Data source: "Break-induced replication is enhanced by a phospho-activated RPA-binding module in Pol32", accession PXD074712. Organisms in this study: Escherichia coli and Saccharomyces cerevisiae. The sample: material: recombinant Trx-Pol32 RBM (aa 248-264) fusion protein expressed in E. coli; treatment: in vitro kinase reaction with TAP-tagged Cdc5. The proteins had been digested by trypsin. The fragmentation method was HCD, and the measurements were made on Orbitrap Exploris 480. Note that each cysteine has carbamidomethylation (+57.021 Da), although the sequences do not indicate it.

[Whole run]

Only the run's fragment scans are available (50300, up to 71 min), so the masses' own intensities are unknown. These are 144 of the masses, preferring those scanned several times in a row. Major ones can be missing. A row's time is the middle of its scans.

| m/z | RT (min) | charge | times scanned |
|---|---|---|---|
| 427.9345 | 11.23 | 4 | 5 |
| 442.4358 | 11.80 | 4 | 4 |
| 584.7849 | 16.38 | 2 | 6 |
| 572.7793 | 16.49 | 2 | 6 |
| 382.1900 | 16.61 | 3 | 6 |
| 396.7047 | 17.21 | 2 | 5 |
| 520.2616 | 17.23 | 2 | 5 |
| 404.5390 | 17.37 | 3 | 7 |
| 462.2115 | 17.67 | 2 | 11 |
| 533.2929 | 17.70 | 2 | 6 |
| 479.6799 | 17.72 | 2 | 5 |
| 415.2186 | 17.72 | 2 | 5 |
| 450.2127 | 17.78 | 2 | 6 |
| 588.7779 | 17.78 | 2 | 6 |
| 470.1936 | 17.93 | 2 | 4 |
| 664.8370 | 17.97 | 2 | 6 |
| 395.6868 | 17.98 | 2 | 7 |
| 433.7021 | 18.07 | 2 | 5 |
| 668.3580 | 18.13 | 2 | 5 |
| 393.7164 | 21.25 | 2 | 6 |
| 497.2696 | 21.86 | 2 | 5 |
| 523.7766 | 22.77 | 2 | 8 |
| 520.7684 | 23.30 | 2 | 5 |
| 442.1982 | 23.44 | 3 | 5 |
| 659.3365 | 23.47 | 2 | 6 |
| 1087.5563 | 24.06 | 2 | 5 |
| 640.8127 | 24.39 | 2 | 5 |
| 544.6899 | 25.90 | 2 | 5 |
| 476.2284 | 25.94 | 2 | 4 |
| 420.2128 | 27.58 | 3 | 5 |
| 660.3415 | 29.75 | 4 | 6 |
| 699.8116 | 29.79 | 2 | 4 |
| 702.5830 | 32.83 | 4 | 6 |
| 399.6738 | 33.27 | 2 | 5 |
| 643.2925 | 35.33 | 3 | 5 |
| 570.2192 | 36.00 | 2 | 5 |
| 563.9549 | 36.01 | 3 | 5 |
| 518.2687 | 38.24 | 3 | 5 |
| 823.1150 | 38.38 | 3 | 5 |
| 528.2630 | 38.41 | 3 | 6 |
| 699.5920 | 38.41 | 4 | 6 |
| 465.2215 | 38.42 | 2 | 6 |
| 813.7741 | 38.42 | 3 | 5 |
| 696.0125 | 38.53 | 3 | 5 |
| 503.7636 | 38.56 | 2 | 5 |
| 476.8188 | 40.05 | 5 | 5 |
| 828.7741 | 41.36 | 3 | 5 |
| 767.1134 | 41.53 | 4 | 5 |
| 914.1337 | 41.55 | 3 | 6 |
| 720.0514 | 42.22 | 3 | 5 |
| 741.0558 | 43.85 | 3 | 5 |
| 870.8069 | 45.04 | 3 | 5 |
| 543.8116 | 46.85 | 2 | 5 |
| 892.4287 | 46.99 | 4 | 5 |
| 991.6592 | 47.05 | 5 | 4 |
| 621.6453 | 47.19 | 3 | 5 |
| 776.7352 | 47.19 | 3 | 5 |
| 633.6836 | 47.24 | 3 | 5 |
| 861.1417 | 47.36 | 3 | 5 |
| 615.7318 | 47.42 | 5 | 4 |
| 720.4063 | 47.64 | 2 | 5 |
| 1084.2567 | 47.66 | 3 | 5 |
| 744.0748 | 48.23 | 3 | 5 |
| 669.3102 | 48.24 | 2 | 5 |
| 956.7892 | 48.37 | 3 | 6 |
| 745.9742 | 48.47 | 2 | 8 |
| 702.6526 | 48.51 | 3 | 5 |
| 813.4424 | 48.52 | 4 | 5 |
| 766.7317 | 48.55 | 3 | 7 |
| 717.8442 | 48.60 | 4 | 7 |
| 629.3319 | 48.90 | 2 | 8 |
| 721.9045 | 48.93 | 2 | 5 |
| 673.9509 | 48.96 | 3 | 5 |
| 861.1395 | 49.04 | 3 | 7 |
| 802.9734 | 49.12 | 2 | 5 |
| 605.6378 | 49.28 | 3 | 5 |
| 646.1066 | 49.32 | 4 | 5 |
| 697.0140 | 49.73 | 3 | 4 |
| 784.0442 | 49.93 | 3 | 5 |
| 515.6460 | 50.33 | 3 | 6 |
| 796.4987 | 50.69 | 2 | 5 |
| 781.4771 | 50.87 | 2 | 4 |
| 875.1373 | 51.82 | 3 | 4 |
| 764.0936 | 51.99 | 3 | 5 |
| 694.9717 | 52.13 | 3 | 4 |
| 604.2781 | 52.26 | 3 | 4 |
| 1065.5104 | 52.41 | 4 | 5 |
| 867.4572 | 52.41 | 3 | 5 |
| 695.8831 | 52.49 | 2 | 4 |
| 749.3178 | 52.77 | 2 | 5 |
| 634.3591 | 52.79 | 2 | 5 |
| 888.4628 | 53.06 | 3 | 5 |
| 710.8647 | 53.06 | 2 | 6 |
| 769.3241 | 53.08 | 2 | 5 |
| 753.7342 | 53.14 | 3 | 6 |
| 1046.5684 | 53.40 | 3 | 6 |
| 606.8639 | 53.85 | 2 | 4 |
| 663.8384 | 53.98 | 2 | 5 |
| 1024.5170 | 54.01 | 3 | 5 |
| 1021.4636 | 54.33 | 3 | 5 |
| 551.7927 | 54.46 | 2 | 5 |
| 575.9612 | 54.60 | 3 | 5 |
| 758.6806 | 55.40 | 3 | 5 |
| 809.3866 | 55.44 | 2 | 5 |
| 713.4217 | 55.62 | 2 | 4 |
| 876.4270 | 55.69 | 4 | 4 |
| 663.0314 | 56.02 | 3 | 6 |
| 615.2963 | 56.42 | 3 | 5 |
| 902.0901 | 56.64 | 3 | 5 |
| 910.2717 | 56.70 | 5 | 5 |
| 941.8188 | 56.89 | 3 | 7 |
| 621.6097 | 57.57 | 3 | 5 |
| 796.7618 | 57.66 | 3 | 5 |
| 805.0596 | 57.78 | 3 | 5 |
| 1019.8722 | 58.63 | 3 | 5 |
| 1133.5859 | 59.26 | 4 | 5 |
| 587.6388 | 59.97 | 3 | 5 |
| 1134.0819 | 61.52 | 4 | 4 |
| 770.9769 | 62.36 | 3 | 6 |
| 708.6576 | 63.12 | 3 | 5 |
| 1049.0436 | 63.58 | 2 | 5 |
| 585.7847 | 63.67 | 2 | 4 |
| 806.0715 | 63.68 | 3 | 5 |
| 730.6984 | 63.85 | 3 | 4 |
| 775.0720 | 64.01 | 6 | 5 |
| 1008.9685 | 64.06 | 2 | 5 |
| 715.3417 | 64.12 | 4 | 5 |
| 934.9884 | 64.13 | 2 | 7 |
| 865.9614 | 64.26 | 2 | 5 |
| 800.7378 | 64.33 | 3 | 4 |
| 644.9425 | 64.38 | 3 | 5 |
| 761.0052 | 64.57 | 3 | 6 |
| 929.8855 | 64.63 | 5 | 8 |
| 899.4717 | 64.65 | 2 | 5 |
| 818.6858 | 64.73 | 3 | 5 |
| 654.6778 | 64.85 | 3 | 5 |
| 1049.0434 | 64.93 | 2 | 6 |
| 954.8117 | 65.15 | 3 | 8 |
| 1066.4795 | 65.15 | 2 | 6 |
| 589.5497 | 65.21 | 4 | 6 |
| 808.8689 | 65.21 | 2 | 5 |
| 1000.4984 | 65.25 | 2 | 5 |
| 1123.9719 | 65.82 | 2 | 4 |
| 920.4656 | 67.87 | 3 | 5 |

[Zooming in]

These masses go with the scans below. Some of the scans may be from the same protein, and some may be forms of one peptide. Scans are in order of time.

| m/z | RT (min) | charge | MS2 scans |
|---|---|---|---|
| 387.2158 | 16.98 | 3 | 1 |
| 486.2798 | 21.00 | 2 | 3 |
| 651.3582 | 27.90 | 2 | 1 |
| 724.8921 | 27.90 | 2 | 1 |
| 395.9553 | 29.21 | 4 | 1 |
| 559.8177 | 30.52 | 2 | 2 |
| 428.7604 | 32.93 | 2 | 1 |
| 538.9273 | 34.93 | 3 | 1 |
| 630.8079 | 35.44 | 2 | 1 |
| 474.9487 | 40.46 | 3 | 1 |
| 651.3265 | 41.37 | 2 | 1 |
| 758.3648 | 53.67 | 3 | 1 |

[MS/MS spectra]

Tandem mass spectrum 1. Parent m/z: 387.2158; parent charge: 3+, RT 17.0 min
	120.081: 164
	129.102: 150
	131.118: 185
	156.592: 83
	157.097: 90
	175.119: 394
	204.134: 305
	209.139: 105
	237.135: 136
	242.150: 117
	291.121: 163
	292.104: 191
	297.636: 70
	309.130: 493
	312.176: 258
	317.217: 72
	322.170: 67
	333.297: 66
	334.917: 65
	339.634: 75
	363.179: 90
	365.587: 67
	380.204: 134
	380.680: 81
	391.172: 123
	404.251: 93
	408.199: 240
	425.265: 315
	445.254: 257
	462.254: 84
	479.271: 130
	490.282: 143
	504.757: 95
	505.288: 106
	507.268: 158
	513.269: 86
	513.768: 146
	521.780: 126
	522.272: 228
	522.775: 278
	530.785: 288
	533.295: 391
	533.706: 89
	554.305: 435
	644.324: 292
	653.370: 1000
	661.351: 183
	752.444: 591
Leading candidate: VGNHVVELHR - 0.99
Ion assignments:
129.102,a2
156.592,y2(2+)
157.097,b2
175.119,y1
209.139,int. HV-CO
237.135,int. HV
309.130,int. GNH
312.176,y2
380.204,a4
391.172,b4-NH3
408.199,b4
425.265,y3
445.254,y7(2+)
479.271,a5
507.268,b5
521.780,y9-H2O(2+)
522.272,y9-NH3(2+)
522.775,y9-NH3(2+) M+1
530.785,y9(2+)
554.305,y4
653.370,y5
752.444,y6

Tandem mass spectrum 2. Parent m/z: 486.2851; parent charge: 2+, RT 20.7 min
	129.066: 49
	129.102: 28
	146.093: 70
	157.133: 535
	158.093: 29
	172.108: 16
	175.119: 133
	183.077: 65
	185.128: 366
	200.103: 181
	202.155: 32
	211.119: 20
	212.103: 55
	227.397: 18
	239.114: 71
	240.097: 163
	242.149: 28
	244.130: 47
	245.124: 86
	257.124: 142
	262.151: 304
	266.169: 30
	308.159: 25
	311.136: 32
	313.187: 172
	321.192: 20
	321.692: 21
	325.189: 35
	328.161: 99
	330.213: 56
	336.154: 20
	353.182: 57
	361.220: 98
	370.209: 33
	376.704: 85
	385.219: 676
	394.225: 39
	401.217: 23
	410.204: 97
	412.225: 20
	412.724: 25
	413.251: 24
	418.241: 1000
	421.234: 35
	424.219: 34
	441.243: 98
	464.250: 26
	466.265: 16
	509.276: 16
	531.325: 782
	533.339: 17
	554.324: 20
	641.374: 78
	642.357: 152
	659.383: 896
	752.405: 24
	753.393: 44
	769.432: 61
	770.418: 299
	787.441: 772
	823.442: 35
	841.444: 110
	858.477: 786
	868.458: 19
Leading candidate: IAQQLGVSR - 0.99
Ion assignments:
157.133,a2
158.093,y1-NH3
172.108,int. AQ-CO
175.119,y1
185.128,b2
200.103,int. AQ
242.149,int. QL
244.130,int. GVS
245.124,y2-NH3
257.124,int. QQ
262.151,y2
266.169,y5(2+)
313.187,b3
321.192,y6-H2O(2+)
328.161,int. AQQ
361.220,y3
370.209,int. QQL
385.219,y7-H2O(2+)
394.225,y7(2+)
401.217,y4-NH3
413.251,a4
418.241,y4
421.234,y8-NH3(2+)
424.219,b4-NH3
441.243,b4
531.325,y5
554.324,b5
641.374,y6-H2O
642.357,y6-NH3
659.383,y6
769.432,y7-H2O
770.418,y7-NH3
787.441,y7
841.444,y8-NH3
858.477,y8

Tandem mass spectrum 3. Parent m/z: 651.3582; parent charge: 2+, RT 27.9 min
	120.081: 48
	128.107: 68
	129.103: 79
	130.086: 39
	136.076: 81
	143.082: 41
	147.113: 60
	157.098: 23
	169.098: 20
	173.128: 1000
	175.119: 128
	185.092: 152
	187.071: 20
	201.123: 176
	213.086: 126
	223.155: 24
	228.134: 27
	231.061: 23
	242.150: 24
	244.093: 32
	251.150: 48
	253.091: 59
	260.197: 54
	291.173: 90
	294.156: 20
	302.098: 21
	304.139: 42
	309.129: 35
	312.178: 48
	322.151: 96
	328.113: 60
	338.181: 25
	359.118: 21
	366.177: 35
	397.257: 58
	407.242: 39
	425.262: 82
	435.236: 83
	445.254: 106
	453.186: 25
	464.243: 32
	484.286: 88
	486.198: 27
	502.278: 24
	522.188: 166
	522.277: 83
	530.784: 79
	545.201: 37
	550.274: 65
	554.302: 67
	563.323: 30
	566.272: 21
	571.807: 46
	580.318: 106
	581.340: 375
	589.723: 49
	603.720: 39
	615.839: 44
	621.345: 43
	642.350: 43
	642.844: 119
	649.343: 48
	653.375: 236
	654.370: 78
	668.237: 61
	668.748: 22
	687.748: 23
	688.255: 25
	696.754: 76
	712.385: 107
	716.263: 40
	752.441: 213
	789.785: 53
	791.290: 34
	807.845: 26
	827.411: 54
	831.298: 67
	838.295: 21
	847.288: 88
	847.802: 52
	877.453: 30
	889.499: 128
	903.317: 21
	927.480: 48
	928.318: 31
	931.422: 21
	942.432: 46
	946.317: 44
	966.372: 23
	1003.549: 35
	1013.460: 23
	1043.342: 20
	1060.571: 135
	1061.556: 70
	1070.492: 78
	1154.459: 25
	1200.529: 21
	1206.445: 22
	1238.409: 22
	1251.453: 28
Relative to scan 1, the neutral mass is about 142.08 Da heavier. Shared peaks include scan 1's y1, y2, y3, y4, y5, y6, y7(2+) and y9(2+). Shifted by that mass: scan 1's b4 to 550.274 (b6 here), b5 to 649.343 (b7 here).
Leading candidate: AAVGNHVVELHR - 0.99
Ion assignments:
143.082,b2
175.119,y1
228.134,int. AVG
242.150,b3
309.129,int. GNH
312.178,y2
425.262,y3
445.254,y7(2+)
502.278,y8(2+)
522.277,y9-NH3(2+)
530.784,y9(2+)
550.274,b6
554.302,y4
571.807,y10-NH3(2+)
580.318,y10(2+)
615.839,y11(2+)
621.345,a7
642.350,precursor-H2O(2+)
642.844,precursor-NH3(2+)
649.343,b7
653.375,y5
752.441,y6
877.453,b9
889.499,y7
1003.549,y8
1060.571,y9

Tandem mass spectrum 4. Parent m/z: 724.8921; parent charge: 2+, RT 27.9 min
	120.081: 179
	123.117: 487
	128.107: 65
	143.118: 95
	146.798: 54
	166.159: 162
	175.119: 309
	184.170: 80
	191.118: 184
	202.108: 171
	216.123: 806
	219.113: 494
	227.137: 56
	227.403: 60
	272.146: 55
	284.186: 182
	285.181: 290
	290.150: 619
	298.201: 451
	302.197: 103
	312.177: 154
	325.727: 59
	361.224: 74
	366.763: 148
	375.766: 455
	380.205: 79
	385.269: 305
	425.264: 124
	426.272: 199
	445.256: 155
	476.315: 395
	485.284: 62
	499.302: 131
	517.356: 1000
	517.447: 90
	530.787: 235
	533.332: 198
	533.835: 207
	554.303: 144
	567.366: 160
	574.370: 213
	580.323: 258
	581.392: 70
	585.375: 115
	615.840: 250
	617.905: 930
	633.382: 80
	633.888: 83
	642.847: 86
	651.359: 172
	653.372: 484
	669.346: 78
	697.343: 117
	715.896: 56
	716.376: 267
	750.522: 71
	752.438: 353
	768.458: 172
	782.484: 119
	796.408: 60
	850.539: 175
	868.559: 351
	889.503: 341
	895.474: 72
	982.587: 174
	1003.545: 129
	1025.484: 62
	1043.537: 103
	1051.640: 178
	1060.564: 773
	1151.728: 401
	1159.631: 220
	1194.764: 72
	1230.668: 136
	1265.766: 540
Relative to scan 3, the neutral mass is about 147.07 Da heavier. Shared peaks include scan 3's y6, y7, y7(2+), y8, y9, y9(2+), y10(2+) and y11(2+). Moved by the same mass: that scan's b2 to 290.150 (b3 here), b6 to 697.343 (b7 here), b7 to 796.408 (b8 here).
Leading candidate: FAAVGNHVVELHR - 0.99
Ion assignments:
120.081,F immonium
175.119,y1
191.118,a2
219.113,b2
290.150,b3
312.177,y2
425.264,y3
445.256,y7(2+)
530.787,y9(2+)
554.303,y4
580.323,y10(2+)
615.840,y11(2+)
642.847,y12-NH3(2+)
651.359,y12(2+)
653.372,y5
669.346,a7
697.343,b7
715.896,precursor-H2O(2+)
716.376,precursor-NH3(2+)
752.438,y6
796.408,b8
889.503,y7
895.474,b9
1003.545,y8
1043.537,y9-NH3
1060.564,y9
1159.631,y10
1230.668,y11

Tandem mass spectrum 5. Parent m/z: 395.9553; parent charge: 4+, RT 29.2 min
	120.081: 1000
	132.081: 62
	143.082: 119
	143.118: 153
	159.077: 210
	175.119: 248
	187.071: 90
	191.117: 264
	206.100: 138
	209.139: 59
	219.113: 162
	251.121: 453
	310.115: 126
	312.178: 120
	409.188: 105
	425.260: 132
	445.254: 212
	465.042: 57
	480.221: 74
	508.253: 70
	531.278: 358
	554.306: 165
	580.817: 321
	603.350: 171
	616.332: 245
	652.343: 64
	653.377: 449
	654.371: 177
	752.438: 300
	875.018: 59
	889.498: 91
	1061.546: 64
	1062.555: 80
Against scan 4, this peptide measures about 132.02 Da heavier. The peaks in common include scan 4's y1, y2, y3, y4, y5, y6, y7 and y7(2+).
Leading candidate: MFAAVGN[Deamidated]HVVELHR - 0.95
Ion assignments:
120.081,F immonium
143.082,int. AA
175.119,y1
191.117,int. FA-CO
219.113,int. FA
251.121,a2
310.115,int. GN[Deamidated]H
312.178,y2
425.260,y3
445.254,y7(2+)
531.278,y9(2+)
554.306,y4
580.817,y10(2+)
616.332,y11(2+)
653.377,y5
752.438,y6
889.498,y7
1061.546,y9
1062.555,y9 M+1

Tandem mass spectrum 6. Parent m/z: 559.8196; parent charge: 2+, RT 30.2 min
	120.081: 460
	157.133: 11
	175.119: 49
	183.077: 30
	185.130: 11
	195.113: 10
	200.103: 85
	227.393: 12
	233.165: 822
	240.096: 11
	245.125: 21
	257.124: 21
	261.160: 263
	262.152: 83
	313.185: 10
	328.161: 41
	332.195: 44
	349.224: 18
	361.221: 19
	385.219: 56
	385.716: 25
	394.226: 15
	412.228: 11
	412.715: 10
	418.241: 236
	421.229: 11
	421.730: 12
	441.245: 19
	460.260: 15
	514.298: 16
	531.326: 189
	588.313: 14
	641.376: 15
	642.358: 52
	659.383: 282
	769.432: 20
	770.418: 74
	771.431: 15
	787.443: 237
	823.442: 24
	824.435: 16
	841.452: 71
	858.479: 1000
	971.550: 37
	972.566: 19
Relative to scan 2, this peptide measures about 147.07 Da heavier. The peaks in common include that scan's y2, y3, y4, y5, y6, y7, y7(2+) and y8. Moved by the same mass: scan 2's b2 to 332.195 (b3 here), b3 to 460.260 (b4 here), b4 to 588.313 (b5 here).
Leading candidate: FIAQQLGVSR - 0.99
Ion assignments:
120.081,F immonium
157.133,int. IA-CO
175.119,y1
185.130,int. IA
200.103,int. AQ
233.165,a2
245.125,y2-NH3
257.124,int. QQ
261.160,b2
262.152,y2
313.185,int. IAQ
328.161,int. AQQ
332.195,b3
361.221,y3
385.219,y7-H2O(2+)
385.716,y7-NH3(2+)
394.226,y7(2+)
418.241,y4
421.229,y8-NH3(2+)
441.245,int. IAQQ
460.260,b4
514.298,y5-NH3
531.326,y5
588.313,b5
641.376,y6-H2O
642.358,y6-NH3
659.383,y6
769.432,y7-H2O
770.418,y7-NH3
787.443,y7
841.452,y8-NH3
858.479,y8

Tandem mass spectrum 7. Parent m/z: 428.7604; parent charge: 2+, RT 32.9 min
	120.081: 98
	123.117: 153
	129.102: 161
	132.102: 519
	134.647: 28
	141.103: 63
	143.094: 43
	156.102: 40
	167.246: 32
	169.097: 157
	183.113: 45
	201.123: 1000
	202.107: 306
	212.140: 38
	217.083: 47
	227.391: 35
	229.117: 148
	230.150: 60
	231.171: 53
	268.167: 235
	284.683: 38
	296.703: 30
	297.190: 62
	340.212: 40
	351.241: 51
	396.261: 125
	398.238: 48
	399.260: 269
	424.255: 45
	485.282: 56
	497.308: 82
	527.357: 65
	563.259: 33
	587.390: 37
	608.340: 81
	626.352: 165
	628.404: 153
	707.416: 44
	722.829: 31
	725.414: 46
Leading candidate: DLTKPAVL - 0.98
Ion assignments:
132.102,y1
141.103,int. PA-CO
169.097,int. PA
201.123,a2
212.140,int. TK-H2O
229.117,b2
230.150,int. TK
231.171,y2
268.167,int. PAV
297.190,int. KPA
396.261,int. KPAV
398.238,int. TKPA
399.260,y4
527.357,y5
608.340,b6-H2O
626.352,b6
628.404,y6
707.416,b7-H2O
725.414,b7

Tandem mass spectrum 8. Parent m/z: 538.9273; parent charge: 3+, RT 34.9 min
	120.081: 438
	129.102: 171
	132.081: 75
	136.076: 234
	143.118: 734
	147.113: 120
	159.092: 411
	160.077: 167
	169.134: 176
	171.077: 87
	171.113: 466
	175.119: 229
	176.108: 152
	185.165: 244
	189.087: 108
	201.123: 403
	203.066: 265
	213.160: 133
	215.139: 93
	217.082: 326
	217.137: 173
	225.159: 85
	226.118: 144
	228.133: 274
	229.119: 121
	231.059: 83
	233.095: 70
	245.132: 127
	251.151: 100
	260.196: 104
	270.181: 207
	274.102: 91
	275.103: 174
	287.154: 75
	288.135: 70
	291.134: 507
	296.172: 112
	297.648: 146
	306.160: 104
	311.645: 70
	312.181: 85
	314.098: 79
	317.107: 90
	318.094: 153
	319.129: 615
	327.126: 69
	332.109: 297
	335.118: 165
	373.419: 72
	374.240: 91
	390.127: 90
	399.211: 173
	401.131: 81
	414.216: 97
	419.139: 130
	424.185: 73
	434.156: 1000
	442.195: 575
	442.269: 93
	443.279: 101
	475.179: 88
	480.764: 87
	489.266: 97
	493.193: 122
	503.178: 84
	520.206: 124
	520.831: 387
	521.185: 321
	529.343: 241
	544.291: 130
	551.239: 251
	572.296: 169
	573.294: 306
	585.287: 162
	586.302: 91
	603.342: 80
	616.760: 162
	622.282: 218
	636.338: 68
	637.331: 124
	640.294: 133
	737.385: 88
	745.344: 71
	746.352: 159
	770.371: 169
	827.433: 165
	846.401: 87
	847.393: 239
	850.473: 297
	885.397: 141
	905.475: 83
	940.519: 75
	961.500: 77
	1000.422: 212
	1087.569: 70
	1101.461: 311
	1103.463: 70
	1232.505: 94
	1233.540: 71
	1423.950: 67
Leading candidate: GLVLMTDDGQWSHR - 0.99
Ion assignments:
143.118,a2
159.092,W immonium
171.113,b2
175.119,y1
270.181,b3
312.181,y2
314.098,int. TDD-H2O
332.109,int. TDD
399.211,y3
551.239,y9(2+)
585.287,y4
616.760,y10(2+)
770.371,y6
885.397,y7
1000.422,y8
1101.461,y9
1232.505,y10

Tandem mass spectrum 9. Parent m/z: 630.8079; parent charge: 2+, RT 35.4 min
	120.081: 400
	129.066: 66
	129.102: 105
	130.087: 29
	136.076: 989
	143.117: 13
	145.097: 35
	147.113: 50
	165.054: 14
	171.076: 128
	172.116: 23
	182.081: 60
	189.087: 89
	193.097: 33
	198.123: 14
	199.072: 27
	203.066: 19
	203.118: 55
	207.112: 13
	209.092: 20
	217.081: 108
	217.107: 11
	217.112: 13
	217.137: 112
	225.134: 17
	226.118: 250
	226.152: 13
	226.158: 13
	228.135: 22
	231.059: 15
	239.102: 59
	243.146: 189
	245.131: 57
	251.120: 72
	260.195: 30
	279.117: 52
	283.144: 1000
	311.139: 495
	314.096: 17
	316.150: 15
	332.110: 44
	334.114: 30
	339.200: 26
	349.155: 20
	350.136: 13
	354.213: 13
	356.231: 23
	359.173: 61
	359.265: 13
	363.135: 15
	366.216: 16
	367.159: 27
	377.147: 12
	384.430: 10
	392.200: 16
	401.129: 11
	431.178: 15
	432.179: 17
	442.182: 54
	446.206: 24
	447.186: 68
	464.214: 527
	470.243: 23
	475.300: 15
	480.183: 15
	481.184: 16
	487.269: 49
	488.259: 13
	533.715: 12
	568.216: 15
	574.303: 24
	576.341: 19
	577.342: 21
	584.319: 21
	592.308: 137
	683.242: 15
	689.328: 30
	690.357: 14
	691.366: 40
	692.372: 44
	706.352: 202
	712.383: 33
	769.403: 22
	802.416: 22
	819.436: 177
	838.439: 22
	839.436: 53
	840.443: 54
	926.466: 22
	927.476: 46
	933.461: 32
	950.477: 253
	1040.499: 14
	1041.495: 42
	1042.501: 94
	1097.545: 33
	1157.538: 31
Leading candidate: YFMLNKPQGY - 0.99
Ion assignments:
120.081,F immonium
136.076,Y immonium
182.081,y1
198.123,int. PQ-CO
217.137,int. ML-CO
226.118,int. PQ
228.135,int. LN
239.102,y2
243.146,int. NK
245.131,int. ML
251.120,int. FM-CO
279.117,int. FM
283.144,a2
311.139,b2
350.136,y3-NH3
354.213,int. KPQ
356.231,int. LNK
359.173,int. MLN
367.159,y3
392.200,int. FML
442.182,b3
446.206,y4-H2O
447.186,y4-NH3
464.214,y4
487.269,int. MLNK
592.308,y5
689.328,y6-NH3
706.352,y6
802.416,y7-NH3
819.436,y7
950.477,y8
1097.545,y9

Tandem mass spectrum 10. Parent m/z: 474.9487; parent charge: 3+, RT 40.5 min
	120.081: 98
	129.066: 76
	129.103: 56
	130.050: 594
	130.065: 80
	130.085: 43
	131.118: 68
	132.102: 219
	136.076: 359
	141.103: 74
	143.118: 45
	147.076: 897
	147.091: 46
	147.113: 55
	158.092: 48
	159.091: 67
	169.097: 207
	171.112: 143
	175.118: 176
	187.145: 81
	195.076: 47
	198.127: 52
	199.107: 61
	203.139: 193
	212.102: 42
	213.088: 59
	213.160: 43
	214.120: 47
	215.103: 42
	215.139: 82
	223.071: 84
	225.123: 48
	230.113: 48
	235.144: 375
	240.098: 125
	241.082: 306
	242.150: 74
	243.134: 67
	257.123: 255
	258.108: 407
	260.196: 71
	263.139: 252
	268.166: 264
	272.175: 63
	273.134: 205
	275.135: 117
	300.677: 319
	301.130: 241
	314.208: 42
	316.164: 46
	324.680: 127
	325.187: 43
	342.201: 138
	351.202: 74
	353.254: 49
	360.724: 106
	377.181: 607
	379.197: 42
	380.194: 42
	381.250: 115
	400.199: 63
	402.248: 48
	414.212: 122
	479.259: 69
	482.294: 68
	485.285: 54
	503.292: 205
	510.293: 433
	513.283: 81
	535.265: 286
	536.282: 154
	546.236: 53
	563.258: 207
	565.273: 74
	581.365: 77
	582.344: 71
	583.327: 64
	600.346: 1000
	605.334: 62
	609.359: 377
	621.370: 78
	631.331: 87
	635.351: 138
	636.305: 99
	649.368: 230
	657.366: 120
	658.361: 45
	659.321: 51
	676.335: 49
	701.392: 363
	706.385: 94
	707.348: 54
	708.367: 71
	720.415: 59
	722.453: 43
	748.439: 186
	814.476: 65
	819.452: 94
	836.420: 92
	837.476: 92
Leading candidate: PAVLEVITPTQVR - 0.99
Ion assignments:
141.103,a2
158.092,y1-NH3
169.097,b2
175.118,y1
268.166,b3
300.677,y5(2+)
314.208,int. VIT
342.201,y6-H2O(2+)
351.202,y6(2+)
353.254,a4
381.250,b4
402.248,y3
482.294,a5
485.285,y4-H2O
503.292,y4
510.293,b5
513.283,y9-NH3(2+)
581.365,a6
582.344,y5-H2O
583.327,y5-NH3
600.346,y5
609.359,b6
701.392,y6
722.453,b7
814.476,y7

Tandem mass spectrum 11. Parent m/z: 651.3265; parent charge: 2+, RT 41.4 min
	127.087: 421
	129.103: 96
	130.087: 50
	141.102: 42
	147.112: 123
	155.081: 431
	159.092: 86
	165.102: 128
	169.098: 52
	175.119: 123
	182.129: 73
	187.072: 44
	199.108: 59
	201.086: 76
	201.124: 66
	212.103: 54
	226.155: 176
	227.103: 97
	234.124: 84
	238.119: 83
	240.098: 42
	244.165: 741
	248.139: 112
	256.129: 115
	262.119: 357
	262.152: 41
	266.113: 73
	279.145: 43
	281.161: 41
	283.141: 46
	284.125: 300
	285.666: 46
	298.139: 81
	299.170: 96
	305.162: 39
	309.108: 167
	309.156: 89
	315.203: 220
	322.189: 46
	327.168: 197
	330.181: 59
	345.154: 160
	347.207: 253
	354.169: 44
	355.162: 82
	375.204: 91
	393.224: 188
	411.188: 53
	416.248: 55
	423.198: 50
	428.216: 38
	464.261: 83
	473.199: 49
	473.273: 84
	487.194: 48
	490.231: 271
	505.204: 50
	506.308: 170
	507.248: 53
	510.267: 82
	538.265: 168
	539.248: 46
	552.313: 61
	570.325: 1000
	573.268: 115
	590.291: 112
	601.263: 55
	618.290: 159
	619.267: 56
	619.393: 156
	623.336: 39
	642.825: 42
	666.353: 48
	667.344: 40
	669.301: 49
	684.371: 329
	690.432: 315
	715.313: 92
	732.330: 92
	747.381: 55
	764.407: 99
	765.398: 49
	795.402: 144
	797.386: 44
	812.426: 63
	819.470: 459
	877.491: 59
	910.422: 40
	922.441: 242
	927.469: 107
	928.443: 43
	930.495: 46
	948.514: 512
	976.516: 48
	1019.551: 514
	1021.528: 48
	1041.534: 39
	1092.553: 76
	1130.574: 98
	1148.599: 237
Leading candidate: LNFDQNPGTAPK - 0.75
Ion assignments:
129.103,y1-H2O
130.087,y1-NH3
147.112,y1
226.155,y2-H2O
238.119,int. PGT-H2O
244.165,y2
256.129,int. PGT
285.666,y6(2+)
315.203,y3
327.168,int. PGTA
347.207,a3
375.204,b3
416.248,y4
473.199,b4-NH3
473.273,y5
490.231,b4
505.204,int. NFDQ
552.313,y6-H2O
570.325,y6
590.291,a5
601.263,b5-NH3
618.290,b5
642.825,precursor-NH3(2+)
666.353,y7-H2O
667.344,y7-NH3
684.371,y7
715.313,b6-NH3
732.330,b6
795.402,y8-NH3
812.426,y8
910.422,y9-NH3

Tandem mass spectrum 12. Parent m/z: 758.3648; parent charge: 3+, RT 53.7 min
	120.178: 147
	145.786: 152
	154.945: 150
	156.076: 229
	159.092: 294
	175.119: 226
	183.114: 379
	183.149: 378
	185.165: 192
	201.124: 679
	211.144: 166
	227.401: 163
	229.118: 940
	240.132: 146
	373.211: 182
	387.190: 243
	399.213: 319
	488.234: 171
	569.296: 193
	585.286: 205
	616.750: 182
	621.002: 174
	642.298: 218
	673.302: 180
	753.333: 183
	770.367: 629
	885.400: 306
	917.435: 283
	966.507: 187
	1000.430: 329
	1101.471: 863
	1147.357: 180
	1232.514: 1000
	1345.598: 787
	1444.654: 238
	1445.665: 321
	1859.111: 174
Against scan 8, the neutral mass is about 658.31 Da heavier. The peaks in common include scan 8's y3, y4, y6, y7, y8, y9, y10 and y10(2+).
Leading candidate: LDIDTTGLVLMTDDGQWSHR - 0.99
Ion assignments:
159.092,W immonium
175.119,y1
201.124,a2
229.118,b2
373.211,int. TTGL
399.213,y3
585.286,y4
616.750,y10(2+)
673.302,y11(2+)
753.333,y6-NH3
770.367,y6
885.400,y7
1000.430,y8
1101.471,y9
1232.514,y10
1345.598,y11
1444.654,y12
1445.665,y12 M+1

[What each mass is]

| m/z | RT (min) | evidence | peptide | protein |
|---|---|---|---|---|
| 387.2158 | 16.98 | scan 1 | VGNHVVELHR | rsuA |
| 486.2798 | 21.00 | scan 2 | IAQQLGVSR | rsuA |
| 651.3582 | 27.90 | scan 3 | AAVGNHVVELHR | rsuA |
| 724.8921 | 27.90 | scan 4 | FAAVGNHVVELHR | rsuA |
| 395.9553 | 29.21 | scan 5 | MFAAVGN[Deamidated]HVVELHR | rsuA |
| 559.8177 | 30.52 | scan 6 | FIAQQLGVSR | rsuA |
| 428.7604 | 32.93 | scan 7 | DLTKPAVL | rsuA |
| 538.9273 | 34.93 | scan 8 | GLVLMTDDGQWSHR | rsuA |
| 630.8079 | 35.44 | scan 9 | YFMLNKPQGY | rsuA |
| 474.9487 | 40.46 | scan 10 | PAVLEVITPTQVR | rsuA |
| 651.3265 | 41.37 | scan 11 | LNFDQNPGTAPK (uncertain) | - |
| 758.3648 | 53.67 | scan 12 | LDIDTTGLVLMTDDGQWSHR | rsuA |

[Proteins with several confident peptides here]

- Scans 1, 2, 3, 4, 5, 6, 7, 8, 9, 10 and 12: 11 peptides of Ribosomal small subunit pseudouridine synthase A (rsuA, P0AA45). These scans cover residues 6-15, 62-71, 101-120, 159-175 and 189-202 of its 231 residues.